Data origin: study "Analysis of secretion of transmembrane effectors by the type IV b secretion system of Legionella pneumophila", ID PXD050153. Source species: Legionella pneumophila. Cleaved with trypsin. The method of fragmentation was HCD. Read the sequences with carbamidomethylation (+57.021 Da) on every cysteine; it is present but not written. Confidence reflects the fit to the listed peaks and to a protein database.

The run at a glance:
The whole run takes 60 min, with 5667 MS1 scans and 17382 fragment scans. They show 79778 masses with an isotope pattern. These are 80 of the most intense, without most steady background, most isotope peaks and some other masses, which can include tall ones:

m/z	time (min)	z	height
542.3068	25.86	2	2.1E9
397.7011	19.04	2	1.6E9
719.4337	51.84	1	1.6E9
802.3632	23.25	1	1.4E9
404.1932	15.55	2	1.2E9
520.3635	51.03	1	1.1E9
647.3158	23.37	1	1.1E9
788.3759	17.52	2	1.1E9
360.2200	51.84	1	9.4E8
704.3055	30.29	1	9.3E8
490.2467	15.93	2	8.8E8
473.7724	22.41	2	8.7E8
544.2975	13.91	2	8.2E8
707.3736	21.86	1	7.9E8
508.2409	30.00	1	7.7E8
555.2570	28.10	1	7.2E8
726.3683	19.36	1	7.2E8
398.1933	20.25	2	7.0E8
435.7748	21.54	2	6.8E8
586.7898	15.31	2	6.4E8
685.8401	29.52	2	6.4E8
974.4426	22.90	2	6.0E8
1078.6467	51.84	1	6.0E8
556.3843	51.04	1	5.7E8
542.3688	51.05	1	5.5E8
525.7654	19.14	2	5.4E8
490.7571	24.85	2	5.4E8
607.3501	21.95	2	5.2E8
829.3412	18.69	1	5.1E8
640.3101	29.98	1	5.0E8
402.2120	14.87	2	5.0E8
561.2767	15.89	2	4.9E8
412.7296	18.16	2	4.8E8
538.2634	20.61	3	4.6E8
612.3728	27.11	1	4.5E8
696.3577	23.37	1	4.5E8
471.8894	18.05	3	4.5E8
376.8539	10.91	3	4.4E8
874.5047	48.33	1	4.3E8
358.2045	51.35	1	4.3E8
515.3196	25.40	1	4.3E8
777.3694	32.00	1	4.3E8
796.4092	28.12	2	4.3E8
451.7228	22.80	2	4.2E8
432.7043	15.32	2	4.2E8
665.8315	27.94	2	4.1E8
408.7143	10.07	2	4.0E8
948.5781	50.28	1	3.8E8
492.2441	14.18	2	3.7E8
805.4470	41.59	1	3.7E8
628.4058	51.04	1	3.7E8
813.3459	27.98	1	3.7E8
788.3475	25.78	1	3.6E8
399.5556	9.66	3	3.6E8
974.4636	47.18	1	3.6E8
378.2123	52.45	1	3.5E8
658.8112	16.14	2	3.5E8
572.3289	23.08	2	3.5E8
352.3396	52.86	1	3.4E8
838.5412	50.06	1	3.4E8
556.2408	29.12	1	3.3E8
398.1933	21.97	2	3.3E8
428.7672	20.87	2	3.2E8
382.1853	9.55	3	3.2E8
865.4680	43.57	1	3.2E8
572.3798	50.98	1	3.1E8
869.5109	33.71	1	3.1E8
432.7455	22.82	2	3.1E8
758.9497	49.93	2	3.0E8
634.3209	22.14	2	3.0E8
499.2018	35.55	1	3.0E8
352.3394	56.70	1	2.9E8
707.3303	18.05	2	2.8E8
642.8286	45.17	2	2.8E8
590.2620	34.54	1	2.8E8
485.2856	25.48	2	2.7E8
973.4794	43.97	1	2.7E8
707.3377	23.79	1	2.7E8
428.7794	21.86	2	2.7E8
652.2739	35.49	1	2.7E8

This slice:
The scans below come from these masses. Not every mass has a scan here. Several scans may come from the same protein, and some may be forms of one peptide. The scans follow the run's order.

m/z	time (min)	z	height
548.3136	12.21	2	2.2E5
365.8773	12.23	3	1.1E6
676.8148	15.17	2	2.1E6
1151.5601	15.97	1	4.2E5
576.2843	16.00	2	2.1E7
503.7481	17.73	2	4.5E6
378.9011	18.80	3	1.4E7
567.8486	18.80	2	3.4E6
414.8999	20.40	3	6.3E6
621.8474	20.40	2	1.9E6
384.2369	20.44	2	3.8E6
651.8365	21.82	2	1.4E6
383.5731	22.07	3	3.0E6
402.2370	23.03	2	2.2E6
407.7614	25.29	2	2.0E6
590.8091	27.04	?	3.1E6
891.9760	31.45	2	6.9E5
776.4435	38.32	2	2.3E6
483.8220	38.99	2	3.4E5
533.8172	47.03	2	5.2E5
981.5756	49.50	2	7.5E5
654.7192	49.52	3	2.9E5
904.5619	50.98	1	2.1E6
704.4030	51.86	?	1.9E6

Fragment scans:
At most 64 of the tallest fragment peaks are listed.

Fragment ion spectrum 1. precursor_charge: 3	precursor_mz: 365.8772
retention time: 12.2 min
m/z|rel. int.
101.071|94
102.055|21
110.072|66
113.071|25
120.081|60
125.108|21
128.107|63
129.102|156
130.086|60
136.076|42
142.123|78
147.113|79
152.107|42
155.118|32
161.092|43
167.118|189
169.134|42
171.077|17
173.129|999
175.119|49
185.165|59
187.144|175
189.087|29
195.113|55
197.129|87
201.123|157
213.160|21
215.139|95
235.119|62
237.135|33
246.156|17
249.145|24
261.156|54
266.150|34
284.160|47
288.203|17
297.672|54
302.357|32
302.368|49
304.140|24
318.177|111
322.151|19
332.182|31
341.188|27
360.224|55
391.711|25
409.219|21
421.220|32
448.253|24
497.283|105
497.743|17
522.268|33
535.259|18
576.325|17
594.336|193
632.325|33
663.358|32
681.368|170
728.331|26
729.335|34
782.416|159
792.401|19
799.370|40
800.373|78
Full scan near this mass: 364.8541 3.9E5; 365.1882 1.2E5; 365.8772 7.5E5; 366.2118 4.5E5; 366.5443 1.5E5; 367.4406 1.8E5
Best candidate: TVLTSPHVNK
Conf.: near certain, 99%
Protein: Small ribosomal subunit protein uS10 (rpsJ, Q5ZYP4)
Marked peaks: Imm-H (110.072) | y1-H2O (129.102) | y1-NH3 (130.086) | y1 (147.113) | internal TS-CO (161.092) | internal TS-H2O (171.077) | a2 (173.129) | internal VL-CO (185.165) | internal LT-CO (187.144) | internal TS (189.087) | internal LT-H2O (197.129) | b2 (201.123) | internal VL (213.160) | internal LT (215.139) | internal PH (235.119) | internal HV (237.135) | y4^2+ (249.145) | y2 (261.156) | y5^2+ (297.672) | internal SPH-H2O (304.140) | internal SPH (322.151) | y6-H2O^2+ (332.182) | y6^2+ (341.188) | y3 (360.224) | y7^2+ (391.711) | internal SPHV (421.220) | y8^2+ (448.253) | y4 (497.283) | y5 (594.336) | y6-H2O (663.358) | y6 (681.368) | y7 (782.416)

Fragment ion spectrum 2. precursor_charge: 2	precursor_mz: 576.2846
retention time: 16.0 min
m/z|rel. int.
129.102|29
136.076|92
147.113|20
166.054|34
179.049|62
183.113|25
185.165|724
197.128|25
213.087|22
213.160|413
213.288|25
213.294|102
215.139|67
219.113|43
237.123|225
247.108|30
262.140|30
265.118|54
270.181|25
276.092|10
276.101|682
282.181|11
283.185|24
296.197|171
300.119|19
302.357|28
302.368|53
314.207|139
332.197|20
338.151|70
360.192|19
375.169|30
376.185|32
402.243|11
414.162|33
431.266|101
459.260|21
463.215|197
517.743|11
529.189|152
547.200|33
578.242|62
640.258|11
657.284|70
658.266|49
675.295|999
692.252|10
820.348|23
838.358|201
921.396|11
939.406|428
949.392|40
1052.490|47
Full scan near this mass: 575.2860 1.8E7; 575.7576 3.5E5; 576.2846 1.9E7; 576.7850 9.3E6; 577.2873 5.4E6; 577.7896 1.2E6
Best candidate: VLTYPDSNDK
Conf.: near certain, 99%
Protein: Inner membrane protein AmpE (JBJ86_03340, A0AAN5PEY7)
Marked peaks: y1-H2O (129.102) | Imm-Y (136.076) | y1 (147.113) | a2 (185.165) | internal LT-H2O (197.128) | internal PD (213.087) | b2 (213.160) | internal LT (215.139) | internal TY-CO (237.123) | internal TY-H2O (247.108) | y2 (262.140) | internal TY (265.118) | b3-H2O (296.197) | internal PDS (300.119) | b3 (314.207) | y6^2+ (338.151) | y3 (376.185) | internal PDSN (414.162) | b4-H2O (459.260) | y4 (463.215) | y9-H2O^2+ (517.743) | internal PDSND (529.189) | y5 (578.242) | y6-H2O (657.284) | y6-NH3 (658.266) | y6 (675.295) | y7-H2O (820.348) | y7 (838.358) | y8-H2O (921.396) | y8 (939.406) | y9 (1052.490)

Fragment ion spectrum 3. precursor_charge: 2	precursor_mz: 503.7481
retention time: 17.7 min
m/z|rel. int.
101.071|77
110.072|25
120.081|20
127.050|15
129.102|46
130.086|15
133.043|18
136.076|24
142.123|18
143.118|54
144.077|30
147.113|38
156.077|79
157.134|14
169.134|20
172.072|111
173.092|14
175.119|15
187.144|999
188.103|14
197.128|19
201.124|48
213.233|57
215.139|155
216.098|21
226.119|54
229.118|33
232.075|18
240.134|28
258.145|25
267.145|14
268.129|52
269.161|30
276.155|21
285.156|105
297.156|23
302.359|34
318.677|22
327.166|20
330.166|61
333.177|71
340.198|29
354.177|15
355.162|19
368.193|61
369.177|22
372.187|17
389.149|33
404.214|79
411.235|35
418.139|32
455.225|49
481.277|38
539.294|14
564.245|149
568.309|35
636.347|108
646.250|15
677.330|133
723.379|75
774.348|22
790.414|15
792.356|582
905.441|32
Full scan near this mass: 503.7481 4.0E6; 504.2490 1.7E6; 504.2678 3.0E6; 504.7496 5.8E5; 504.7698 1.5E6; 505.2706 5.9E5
Best candidate: TLDICAGEK
Conf.: near certain, 99%
Protein: Uncharacterized protein (JBJ86_06735, A0AAN5PGM4)
Marked peaks: y1-H2O (129.102) | y1-NH3 (130.086) | Imm-C(cam) (133.043) | y1 (147.113) | a2 (187.144) | b2-H2O (197.128) | internal LD-CO (201.124) | b2 (215.139) | internal LD (229.118) | internal CA (232.075) | y2-H2O (258.145) | y2 (276.155) | b3 (330.166) | y3 (333.177) | internal DIC (389.149) | y4 (404.214) | internal CAGE (418.139) | y5 (564.245) | y6 (677.330) | y7-H2O (774.348) | y7 (792.356) | y8 (905.441)

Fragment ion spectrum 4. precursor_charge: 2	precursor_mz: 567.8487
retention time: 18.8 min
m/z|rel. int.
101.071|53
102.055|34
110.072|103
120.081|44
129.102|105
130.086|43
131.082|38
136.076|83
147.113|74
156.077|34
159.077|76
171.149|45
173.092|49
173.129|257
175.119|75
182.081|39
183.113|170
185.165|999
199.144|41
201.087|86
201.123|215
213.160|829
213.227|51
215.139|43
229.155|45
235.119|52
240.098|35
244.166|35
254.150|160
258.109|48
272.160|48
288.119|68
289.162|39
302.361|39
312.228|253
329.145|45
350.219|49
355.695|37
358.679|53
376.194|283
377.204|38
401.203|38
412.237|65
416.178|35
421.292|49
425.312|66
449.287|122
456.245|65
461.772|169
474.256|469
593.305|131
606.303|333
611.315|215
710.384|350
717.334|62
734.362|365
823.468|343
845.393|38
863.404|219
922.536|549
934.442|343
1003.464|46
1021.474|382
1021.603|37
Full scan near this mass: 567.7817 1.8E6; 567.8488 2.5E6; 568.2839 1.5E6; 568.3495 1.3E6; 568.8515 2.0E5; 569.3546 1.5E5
Best candidate: LVVIVHPTEK
Conf.: near certain, 99%
Protein: Small ribosomal subunit protein uS10 (rpsJ, Q5ZYP4)
Marked peaks: Imm-E (102.055) | Imm-H (110.072) | y1-H2O (129.102) | y1-NH3 (130.086) | y1 (147.113) | internal VV-CO (171.149) | a2 (185.165) | internal VV (199.144) | b2 (213.160) | internal HP (235.119) | b3 (312.228) | internal IVH (350.219) | y6^2+ (355.695) | y3 (377.204) | y7^2+ (412.237) | b4 (425.312) | internal VIVH (449.287) | y4-H2O (456.245) | y8^2+ (461.772) | y4 (474.256) | y5-H2O (593.305) | y5 (611.315) | y6 (710.384) | y7 (823.468) | y8 (922.536) | y9 (1021.603)

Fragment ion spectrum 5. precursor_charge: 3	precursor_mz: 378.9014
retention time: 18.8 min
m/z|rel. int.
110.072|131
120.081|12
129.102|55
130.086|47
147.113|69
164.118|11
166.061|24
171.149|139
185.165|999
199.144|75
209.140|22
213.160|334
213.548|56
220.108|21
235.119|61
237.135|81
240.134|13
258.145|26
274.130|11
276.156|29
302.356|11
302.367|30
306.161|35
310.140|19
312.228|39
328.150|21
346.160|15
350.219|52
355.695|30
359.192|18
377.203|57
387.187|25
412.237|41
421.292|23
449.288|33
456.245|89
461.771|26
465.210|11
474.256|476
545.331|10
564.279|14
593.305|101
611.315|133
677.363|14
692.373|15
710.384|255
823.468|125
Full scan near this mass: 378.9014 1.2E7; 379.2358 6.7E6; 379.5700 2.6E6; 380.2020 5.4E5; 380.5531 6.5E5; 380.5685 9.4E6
Same neutral mass as scan 4, at another charge and at about the same time. Shared peaks include that scan's y3, y4, y5, y6, y6^2+, y7, y7^2+ and y8^2+.
Best candidate: LVVIVHPTEK
Conf.: near certain, 99%
Protein: Small ribosomal subunit protein uS10 (rpsJ, Q5ZYP4)
Marked peaks: Imm-H (110.072) | y1-H2O (129.102) | y1-NH3 (130.086) | y1 (147.113) | internal VV-CO (171.149) | a2 (185.165) | internal VV (199.144) | internal VH-CO (209.140) | b2 (213.160) | internal HP (235.119) | internal VH (237.135) | y2-H2O (258.145) | y2 (276.156) | y5^2+ (306.161) | internal PTE-H2O (310.140) | b3 (312.228) | internal PTE (328.150) | internal IVH (350.219) | y6^2+ (355.695) | y3-H2O (359.192) | y3 (377.203) | y7^2+ (412.237) | internal VIVH (449.288) | y4-H2O (456.245) | y8^2+ (461.771) | internal HPTE (465.210) | y4 (474.256) | y5-H2O (593.305) | y5 (611.315) | y6-H2O (692.373) | y6 (710.384) | y7 (823.468)

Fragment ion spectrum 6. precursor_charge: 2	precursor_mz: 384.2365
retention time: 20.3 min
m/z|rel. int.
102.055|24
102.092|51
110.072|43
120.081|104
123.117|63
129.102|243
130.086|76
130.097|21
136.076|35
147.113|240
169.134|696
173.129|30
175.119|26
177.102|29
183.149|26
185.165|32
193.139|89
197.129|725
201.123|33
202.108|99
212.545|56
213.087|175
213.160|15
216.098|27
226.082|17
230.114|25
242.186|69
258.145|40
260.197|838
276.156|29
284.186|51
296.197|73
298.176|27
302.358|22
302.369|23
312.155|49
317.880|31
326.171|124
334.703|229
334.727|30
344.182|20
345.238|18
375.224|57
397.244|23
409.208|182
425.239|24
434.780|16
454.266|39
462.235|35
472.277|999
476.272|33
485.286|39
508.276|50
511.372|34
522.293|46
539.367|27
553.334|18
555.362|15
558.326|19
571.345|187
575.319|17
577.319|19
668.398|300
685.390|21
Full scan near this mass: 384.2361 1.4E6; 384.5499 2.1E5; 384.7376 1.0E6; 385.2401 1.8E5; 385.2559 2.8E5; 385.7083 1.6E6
Best candidate: VPVPDIK
Conf.: near certain, 99%
Protein: Alpha/beta hydrolase (JBJ86_12175, A0AAN5PJF8)
Marked peaks: y1-H2O (129.102) | y1-NH3 (130.086) | y1 (147.113) | a2 (169.134) | b2 (197.129) | internal PD (213.087) | y2-H2O (242.186) | y2 (260.197) | b3 (296.197) | internal VPD (312.155) | internal PDI (326.171) | y6^2+ (334.703) | y3 (375.224) | internal PVPD (409.208) | internal VPDI (425.239) | y4-H2O (454.266) | y4 (472.277) | b5 (508.276) | internal PVPDI (522.293) | y5-H2O (553.334) | y5 (571.345) | y6 (668.398)
Looks chimeric with: KGFELTTVEK (3+, m/z 384.55): y2 (276.156) | b4 (462.235) | y4 (476.272) | b5 (575.319) | y5 (577.319)

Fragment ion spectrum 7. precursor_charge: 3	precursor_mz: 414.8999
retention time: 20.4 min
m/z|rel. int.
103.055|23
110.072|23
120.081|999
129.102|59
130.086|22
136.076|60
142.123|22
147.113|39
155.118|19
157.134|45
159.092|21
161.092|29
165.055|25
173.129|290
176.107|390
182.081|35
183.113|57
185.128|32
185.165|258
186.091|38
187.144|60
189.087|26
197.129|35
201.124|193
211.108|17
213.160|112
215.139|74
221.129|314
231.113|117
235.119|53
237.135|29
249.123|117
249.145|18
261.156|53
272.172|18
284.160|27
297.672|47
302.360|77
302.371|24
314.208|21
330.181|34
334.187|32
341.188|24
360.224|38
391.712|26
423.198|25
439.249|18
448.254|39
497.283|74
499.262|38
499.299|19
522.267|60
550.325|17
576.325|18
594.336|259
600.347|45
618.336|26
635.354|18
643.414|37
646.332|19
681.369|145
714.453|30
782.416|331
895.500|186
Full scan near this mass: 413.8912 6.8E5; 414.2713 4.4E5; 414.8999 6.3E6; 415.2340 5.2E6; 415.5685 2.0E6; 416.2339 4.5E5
Compared with scan 1, this peptide measures about 147.07 Da heavier. Recurring here: that scan's y4^2+, y5, y5^2+, y6, y6^2+, y7, y7^2+ and y8^2+.
Best candidate: FTVLTSPHVNK
Conf.: near certain, 99%
Protein: Small ribosomal subunit protein uS10 (rpsJ, Q5ZYP4)
Marked peaks: Imm-H (110.072) | Imm-F (120.081) | y1-H2O (129.102) | y1-NH3 (130.086) | y1 (147.113) | internal TS-CO (161.092) | internal TV-CO (173.129) | internal TV-H2O (183.113) | internal VL-CO (185.165) | internal LT-CO (187.144) | internal TS (189.087) | internal LT-H2O (197.129) | internal TV (201.124) | internal VL (213.160) | internal LT (215.139) | a2 (221.129) | b2-H2O (231.113) | internal PH (235.119) | internal HV (237.135) | b2 (249.123) | y4^2+ (249.145) | y2 (261.156) | y5^2+ (297.672) | internal TVL (314.208) | b3-H2O (330.181) | internal PHV (334.187) | y6^2+ (341.188) | y3 (360.224) | y7^2+ (391.712) | internal TSPH (423.198) | y8-H2O^2+ (439.249) | y8^2+ (448.254) | y4 (497.283) | y5 (594.336) | y6 (681.369) | y7 (782.416) | y8 (895.500)

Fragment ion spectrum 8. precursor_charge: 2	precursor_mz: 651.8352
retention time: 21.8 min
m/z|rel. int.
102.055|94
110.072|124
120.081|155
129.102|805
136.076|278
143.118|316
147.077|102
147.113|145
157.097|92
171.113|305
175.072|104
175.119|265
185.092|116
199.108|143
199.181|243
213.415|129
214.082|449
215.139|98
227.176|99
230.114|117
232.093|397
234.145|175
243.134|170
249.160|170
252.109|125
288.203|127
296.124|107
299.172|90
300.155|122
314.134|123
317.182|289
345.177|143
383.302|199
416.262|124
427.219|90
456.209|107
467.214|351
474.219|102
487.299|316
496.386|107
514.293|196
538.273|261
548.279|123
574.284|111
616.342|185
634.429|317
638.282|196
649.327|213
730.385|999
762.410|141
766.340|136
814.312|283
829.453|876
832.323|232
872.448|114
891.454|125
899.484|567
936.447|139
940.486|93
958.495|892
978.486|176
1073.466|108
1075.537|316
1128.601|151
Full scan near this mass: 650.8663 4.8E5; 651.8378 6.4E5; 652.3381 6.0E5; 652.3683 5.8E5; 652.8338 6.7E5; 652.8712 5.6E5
Best candidate: SSGLEVNEAQLR
Conf.: near certain, 99%
Protein: guanosine-3',5'-bis(diphosphate) 3'-diphosphatase (spoT, A0AAN5T1K9)
Marked peaks: Imm-E (102.055) | a2 (147.077) | b2 (175.072) | y1 (175.119) | b3-H2O (214.082) | b3 (232.093) | y2 (288.203) | internal GLE (300.155) | a4 (317.182) | b4 (345.177) | y3 (416.262) | b5-H2O (456.209) | b5 (474.219) | y4 (487.299) | y5 (616.342) | y6 (730.385) | y7 (829.453) | y8-H2O (940.486) | y8 (958.495) | y10 (1128.601)
Looks chimeric with: NHYGDTGSLAGLQAM[Oxidation]ADSK (3+, m/z 651.30): y1 (147.113) | y2 (234.145) | b2 (252.109) | y6 (638.282) | y7 (766.340) | b8 (832.323) | y9 (936.447) | b11 (1073.466)

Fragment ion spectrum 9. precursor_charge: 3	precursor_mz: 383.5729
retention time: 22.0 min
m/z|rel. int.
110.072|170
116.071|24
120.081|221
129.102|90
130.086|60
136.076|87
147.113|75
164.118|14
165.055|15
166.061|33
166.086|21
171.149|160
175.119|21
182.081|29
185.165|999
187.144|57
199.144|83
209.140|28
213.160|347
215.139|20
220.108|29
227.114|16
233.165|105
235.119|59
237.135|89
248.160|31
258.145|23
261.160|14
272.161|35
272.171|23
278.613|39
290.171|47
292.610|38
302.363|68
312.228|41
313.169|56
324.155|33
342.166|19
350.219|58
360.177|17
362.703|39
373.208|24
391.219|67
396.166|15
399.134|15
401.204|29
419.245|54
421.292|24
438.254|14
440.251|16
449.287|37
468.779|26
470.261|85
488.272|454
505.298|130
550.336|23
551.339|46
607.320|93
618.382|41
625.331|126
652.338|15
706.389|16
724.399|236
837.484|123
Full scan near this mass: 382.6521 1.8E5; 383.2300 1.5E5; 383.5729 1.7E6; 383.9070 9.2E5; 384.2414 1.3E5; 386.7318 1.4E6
Relative to scan 4, this peptide measures about 14.01 Da heavier. Shared peaks include scan 4's b2, b3 and y1. Moved by the same mass, divided by the ion's charge: scan 4's y3 to 391.219, y4 to 488.272, y5 to 625.331, y6 to 724.399, y6^2+ to 362.703.
Best candidate: LVVIVHPTE[Methyl]K
Conf.: very likely, 90%
Protein: Small ribosomal subunit protein uS10 (rpsJ, Q5ZYP4)
Marked peaks: Imm-H (110.072) | y1-H2O (129.102) | y1-NH3 (130.086) | y1 (147.113) | internal VV-CO (171.149) | a2 (185.165) | internal VV (199.144) | internal VH-CO (209.140) | b2 (213.160) | internal HP (235.119) | internal VH (237.135) | y2-H2O (272.161) | y2 (290.171) | b3 (312.228) | y5^2+ (313.169) | internal PTE[Methyl]-H2O (324.155) | internal PTE[Methyl] (342.166) | internal IVH (350.219) | y6^2+ (362.703) | y3-H2O (373.208) | y3 (391.219) | y7^2+ (419.245) | internal VIVH (449.287) | y8^2+ (468.779) | y4-H2O (470.261) | y4 (488.272) | y5-H2O (607.320) | y5 (625.331) | y6-H2O (706.389) | y6 (724.399) | y7 (837.484)

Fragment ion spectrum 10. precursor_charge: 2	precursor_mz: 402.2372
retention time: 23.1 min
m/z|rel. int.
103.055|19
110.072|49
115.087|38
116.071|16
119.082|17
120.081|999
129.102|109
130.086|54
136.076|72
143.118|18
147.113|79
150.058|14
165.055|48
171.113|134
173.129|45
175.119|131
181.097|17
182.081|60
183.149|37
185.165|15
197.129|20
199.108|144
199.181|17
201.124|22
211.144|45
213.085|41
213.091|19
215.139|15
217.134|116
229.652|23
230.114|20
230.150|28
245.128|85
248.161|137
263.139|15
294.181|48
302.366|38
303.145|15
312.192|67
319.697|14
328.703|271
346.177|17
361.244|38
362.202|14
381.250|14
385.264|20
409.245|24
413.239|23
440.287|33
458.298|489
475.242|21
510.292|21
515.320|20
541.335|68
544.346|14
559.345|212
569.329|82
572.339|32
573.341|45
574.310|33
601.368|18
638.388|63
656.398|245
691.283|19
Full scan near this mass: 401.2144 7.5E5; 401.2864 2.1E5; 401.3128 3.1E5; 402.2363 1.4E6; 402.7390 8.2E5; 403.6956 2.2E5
Best candidate: FPTPLTK
Conf.: very likely, 95%
Protein: Thiol:disulfide interchange protein DsbD (dsbD, Q5ZXP5)
Marked peaks: Imm-F (120.081) | y1-H2O (129.102) | y1-NH3 (130.086) | y1 (147.113) | internal PT-CO (171.113) | internal PT-H2O (181.097) | internal PL-CO (183.149) | internal LT-H2O (197.129) | internal PT (199.108) | internal PL (211.144) | internal LT (215.139) | a2 (217.134) | y4^2+ (229.652) | y2-H2O (230.150) | b2 (245.128) | y2 (248.161) | internal TPL-H2O (294.181) | internal TPL (312.192) | y6-H2O^2+ (319.697) | y6^2+ (328.703) | b3 (346.177) | y3 (361.244) | internal PTPL (409.245) | internal TPLT (413.239) | y4-H2O (440.287) | y4 (458.298) | internal PTPLT (510.292) | y5-H2O (541.335) | y5 (559.345) | y6-H2O (638.388) | y6 (656.398)

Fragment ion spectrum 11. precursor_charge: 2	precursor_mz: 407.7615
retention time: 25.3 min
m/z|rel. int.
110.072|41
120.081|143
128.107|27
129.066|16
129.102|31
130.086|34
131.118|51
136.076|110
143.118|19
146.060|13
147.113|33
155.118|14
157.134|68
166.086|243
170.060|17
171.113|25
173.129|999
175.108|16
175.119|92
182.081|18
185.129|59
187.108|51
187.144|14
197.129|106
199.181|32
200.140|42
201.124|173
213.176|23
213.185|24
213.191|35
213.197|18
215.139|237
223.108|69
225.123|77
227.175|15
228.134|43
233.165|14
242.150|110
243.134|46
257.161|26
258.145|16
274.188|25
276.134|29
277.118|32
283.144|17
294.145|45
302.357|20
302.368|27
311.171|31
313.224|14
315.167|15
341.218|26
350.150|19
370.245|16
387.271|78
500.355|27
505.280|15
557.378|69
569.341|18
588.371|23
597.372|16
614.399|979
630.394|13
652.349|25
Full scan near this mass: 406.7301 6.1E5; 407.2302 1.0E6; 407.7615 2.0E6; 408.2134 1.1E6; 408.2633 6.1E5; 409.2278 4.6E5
Best candidate: SLGGIIVR
Conf.: near certain, 99%
Protein: Alpha/beta hydrolase (JBJ86_12175, A0AAN5PJF8)
Marked peaks: internal LG-CO (143.118) | internal LG (171.113) | a2 (173.129) | y1 (175.119) | internal II-CO (199.181) | b2 (201.124) | internal II (227.175) | internal LGG (228.134) | y2-NH3 (257.161) | b3 (258.145) | y2 (274.188) | b4 (315.167) | internal LGGI (341.218) | y3-NH3 (370.245) | y3 (387.271) | y4 (500.355) | y5 (557.378) | y6-NH3 (597.372) | y6 (614.399)

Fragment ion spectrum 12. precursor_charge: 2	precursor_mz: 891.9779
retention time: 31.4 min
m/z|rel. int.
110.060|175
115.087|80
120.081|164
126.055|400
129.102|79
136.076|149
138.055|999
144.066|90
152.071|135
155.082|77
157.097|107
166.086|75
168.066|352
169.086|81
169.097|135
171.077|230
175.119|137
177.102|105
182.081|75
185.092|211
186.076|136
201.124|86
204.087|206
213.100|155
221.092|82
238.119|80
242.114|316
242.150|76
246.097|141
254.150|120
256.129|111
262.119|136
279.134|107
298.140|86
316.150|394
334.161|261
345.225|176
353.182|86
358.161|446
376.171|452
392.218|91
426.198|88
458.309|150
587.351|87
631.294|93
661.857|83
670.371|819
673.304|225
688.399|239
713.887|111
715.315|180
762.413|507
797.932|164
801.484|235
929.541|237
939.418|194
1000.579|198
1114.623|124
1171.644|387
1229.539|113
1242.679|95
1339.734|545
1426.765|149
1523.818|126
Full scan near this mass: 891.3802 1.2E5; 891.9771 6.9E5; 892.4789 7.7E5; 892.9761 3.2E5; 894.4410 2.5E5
Best candidate: TSAPSPAGNAQLTELGIR
Conf.: very likely, 90%
Protein: Aspartate--tRNA(Asp/Asn) ligase (aspS, Q5ZVG2)
Marked peaks: internal PS-CO (157.097) | internal AP (169.097) | b2-H2O (171.077) | y1 (175.119) | internal PS (185.092) | internal SAP-H2O (238.119) | b3-H2O (242.114) | internal QL (242.150) | internal SAP (256.129) | y3 (345.225) | internal APSP (353.182) | b5-H2O (426.198) | y4 (458.309) | y5 (587.351) | y13-NH3^2+ (661.857) | y13^2+ (670.371) | y6 (688.399) | y14^2+ (713.887) | y15^2+ (762.413) | y16^2+ (797.932) | y7 (801.484) | y8 (929.541) | y9 (1000.579) | y10 (1114.623) | y11 (1171.644) | y12 (1242.679) | y13 (1339.734) | y14 (1426.765) | y15 (1523.818)

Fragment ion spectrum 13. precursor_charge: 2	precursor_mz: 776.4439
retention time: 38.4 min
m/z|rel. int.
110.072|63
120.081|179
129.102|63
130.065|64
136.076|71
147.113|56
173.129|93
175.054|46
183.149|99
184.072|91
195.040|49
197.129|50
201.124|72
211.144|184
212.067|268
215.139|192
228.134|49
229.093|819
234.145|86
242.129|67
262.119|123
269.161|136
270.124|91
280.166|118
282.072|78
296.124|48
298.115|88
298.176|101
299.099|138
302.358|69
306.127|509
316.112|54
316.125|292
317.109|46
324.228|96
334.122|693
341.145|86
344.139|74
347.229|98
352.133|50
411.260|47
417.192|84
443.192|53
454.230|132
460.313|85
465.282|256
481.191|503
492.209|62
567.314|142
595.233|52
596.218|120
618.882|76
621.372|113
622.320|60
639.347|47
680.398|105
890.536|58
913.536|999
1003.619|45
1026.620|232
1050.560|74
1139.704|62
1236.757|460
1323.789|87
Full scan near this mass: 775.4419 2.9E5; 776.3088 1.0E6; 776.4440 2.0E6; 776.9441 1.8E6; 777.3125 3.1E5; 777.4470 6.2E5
Best candidate: NNSPLLPNEIILSK
Conf.: near certain, 99%
Protein: Uncharacterized protein (JBJ86_06735, A0AAN5PGM4)
Marked peaks: y1-H2O (129.102) | y1 (147.113) | internal LS-CO (173.129) | internal PL-CO (183.149) | internal LS (201.124) | internal PL (211.144) | b2-NH3 (212.067) | b2 (229.093) | y2 (234.145) | internal SPL-H2O (280.166) | b3-H2O (298.115) | internal SPL (298.176) | b3-NH3 (299.099) | b3 (316.125) | internal PLL (324.228) | internal PNE (341.145) | y3 (347.229) | internal SPLL (411.260) | internal LPNE (454.230) | y4 (460.313) | internal PNEII (567.314) | y11^2+ (618.882) | b6-NH3 (622.320) | b6 (639.347) | internal PNEIIL (680.398) | y8 (913.536) | y9 (1026.620) | y10 (1139.704) | y11 (1236.757) | y12 (1323.789)

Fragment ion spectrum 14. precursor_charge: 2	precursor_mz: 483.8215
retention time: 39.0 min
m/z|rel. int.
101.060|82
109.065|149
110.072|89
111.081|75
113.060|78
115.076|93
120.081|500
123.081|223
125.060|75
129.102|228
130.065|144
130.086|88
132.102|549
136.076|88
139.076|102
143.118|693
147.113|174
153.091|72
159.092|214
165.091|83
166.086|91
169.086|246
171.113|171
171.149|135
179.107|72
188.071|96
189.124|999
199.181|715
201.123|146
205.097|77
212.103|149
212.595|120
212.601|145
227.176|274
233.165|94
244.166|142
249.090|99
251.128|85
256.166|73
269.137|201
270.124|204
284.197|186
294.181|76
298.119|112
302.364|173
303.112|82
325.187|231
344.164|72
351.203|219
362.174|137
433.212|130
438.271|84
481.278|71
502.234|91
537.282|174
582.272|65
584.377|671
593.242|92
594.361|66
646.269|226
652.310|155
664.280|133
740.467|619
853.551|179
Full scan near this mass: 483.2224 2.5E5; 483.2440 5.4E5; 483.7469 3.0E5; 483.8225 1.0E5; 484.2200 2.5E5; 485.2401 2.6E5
Best candidate: unknown

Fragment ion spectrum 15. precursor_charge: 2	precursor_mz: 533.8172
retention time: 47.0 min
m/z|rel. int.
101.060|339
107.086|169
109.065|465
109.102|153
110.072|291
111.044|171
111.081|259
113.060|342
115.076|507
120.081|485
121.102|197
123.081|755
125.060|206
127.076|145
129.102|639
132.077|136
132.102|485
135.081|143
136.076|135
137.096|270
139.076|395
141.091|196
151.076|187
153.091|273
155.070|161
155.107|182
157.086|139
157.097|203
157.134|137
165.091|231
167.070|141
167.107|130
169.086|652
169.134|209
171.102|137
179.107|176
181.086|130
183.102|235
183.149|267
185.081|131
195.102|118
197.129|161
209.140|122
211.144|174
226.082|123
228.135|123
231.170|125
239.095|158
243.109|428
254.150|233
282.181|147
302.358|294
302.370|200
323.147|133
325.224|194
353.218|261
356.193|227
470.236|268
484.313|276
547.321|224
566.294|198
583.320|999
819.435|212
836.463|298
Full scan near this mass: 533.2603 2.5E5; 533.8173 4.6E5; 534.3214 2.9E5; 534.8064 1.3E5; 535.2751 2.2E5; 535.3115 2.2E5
Best candidate: NQLNLPVGVL
Conf.: near certain, 99%
Protein: Thiol:disulfide interchange protein DsbD (dsbD, Q5ZXP5)
Marked peaks: y1 (132.102) | b2-NH3 (226.082) | y2 (231.170) | b2 (243.109) | internal PVG (254.150) | internal PVGV (353.218) | b3 (356.193) | b4 (470.236) | y5 (484.313) | b5-NH3 (566.294) | b5 (583.320) | b8-NH3 (819.435) | b8 (836.463)

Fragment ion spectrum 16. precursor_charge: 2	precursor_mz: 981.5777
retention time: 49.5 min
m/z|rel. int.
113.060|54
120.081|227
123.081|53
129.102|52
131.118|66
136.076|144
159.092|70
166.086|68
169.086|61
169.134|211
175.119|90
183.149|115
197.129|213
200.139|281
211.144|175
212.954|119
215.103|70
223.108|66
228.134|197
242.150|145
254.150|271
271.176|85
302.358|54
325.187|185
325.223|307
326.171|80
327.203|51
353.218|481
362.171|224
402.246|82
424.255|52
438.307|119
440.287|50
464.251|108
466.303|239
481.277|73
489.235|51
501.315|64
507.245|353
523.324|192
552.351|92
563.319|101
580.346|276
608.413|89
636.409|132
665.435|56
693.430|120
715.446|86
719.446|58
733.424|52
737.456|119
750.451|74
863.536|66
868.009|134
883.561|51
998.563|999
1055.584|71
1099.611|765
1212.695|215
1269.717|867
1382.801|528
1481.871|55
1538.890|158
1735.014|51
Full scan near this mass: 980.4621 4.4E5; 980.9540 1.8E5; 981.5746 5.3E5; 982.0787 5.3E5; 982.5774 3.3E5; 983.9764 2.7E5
Best candidate: NLPVGVLGITPGETIVNLR
Conf.: near certain, 99%
Protein: Thiol:disulfide interchange protein DsbD (dsbD, Q5ZXP5)
Marked peaks: internal PV-CO (169.134) | y1 (175.119) | internal LP-CO (183.149) | internal PV (197.129) | a2 (200.139) | internal LP (211.144) | b2 (228.134) | internal PVG (254.150) | y2-NH3 (271.176) | b3 (325.187) | internal IVN (327.203) | internal PVGV (353.218) | y3 (402.246) | b4 (424.255) | internal IVNL (440.287) | b5-NH3 (464.251) | internal PVGVL (466.303) | b5 (481.277) | y4 (501.315) | internal PVGVLG (523.324) | a6 (552.351) | b6-NH3 (563.319) | b6 (580.346) | a7 (665.435) | b7 (693.430) | y6 (715.446) | b8-NH3 (733.424) | b8 (750.451) | b9 (863.536) | y17^2+ (868.009) | y9 (998.563) | y10 (1099.611) | y11 (1212.695) | y12 (1269.717) | y13 (1382.801) | y14 (1481.871) | y15 (1538.890) | y17 (1735.014)

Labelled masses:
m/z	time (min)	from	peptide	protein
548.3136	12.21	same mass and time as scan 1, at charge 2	TVLTSPHVNK	rpsJ
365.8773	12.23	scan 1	TVLTSPHVNK	rpsJ
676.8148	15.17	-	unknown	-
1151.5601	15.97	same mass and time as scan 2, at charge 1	VLTYPDSNDK	Inner membrane protein AmpE (A0AAN5PEY7)
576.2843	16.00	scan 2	VLTYPDSNDK	Inner membrane protein AmpE (A0AAN5PEY7)
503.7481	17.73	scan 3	TLDICAGEK	Uncharacterized protein (A0AAN5PGM4)
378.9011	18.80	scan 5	LVVIVHPTEK	rpsJ
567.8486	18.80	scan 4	LVVIVHPTEK	rpsJ
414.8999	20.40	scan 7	FTVLTSPHVNK	rpsJ
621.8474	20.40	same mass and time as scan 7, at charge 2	FTVLTSPHVNK	rpsJ
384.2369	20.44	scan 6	VPVPDIK	Alpha/beta hydrolase (A0AAN5PJF8)
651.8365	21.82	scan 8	SSGLEVNEAQLR	spoT
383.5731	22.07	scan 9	LVVIVHPTE[Methyl]K	rpsJ
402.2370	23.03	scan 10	FPTPLTK	dsbD
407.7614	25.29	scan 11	SLGGIIVR	Alpha/beta hydrolase (A0AAN5PJF8)
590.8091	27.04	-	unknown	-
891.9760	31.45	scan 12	TSAPSPAGNAQLTELGIR	aspS
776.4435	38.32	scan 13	NNSPLLPNEIILSK	Uncharacterized protein (A0AAN5PGM4)
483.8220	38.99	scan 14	unknown	-
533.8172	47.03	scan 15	NQLNLPVGVL	dsbD
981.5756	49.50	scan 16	NLPVGVLGITPGETIVNLR	dsbD
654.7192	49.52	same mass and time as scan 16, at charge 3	NLPVGVLGITPGETIVNLR	dsbD
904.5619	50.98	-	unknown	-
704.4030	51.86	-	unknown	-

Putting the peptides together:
- Scans 1, 4, 5, 7 and 9: 3 peptides of Small ribosomal subunit protein uS10 (rpsJ, Q5ZYP4). These scans cover residues 50-60 and 74-83 of its 105 residues.
- Scans 3 and 13: 2 peptides of Uncharacterized protein (JBJ86_06735, A0AAN5PGM4). These scans cover residues 98-111 and 194-202 of its 317 residues.
- Scans 6 and 11: 2 peptides of Alpha/beta hydrolase (JBJ86_12175, A0AAN5PJF8). These scans cover residues 125-132 and 193-199 of its 254 residues.
- Scans 10, 15 and 16: 3 peptides of Thiol:disulfide interchange protein DsbD (dsbD, Q5ZXP5). These scans cover residues 84-90 and 103-124 of its 596 residues.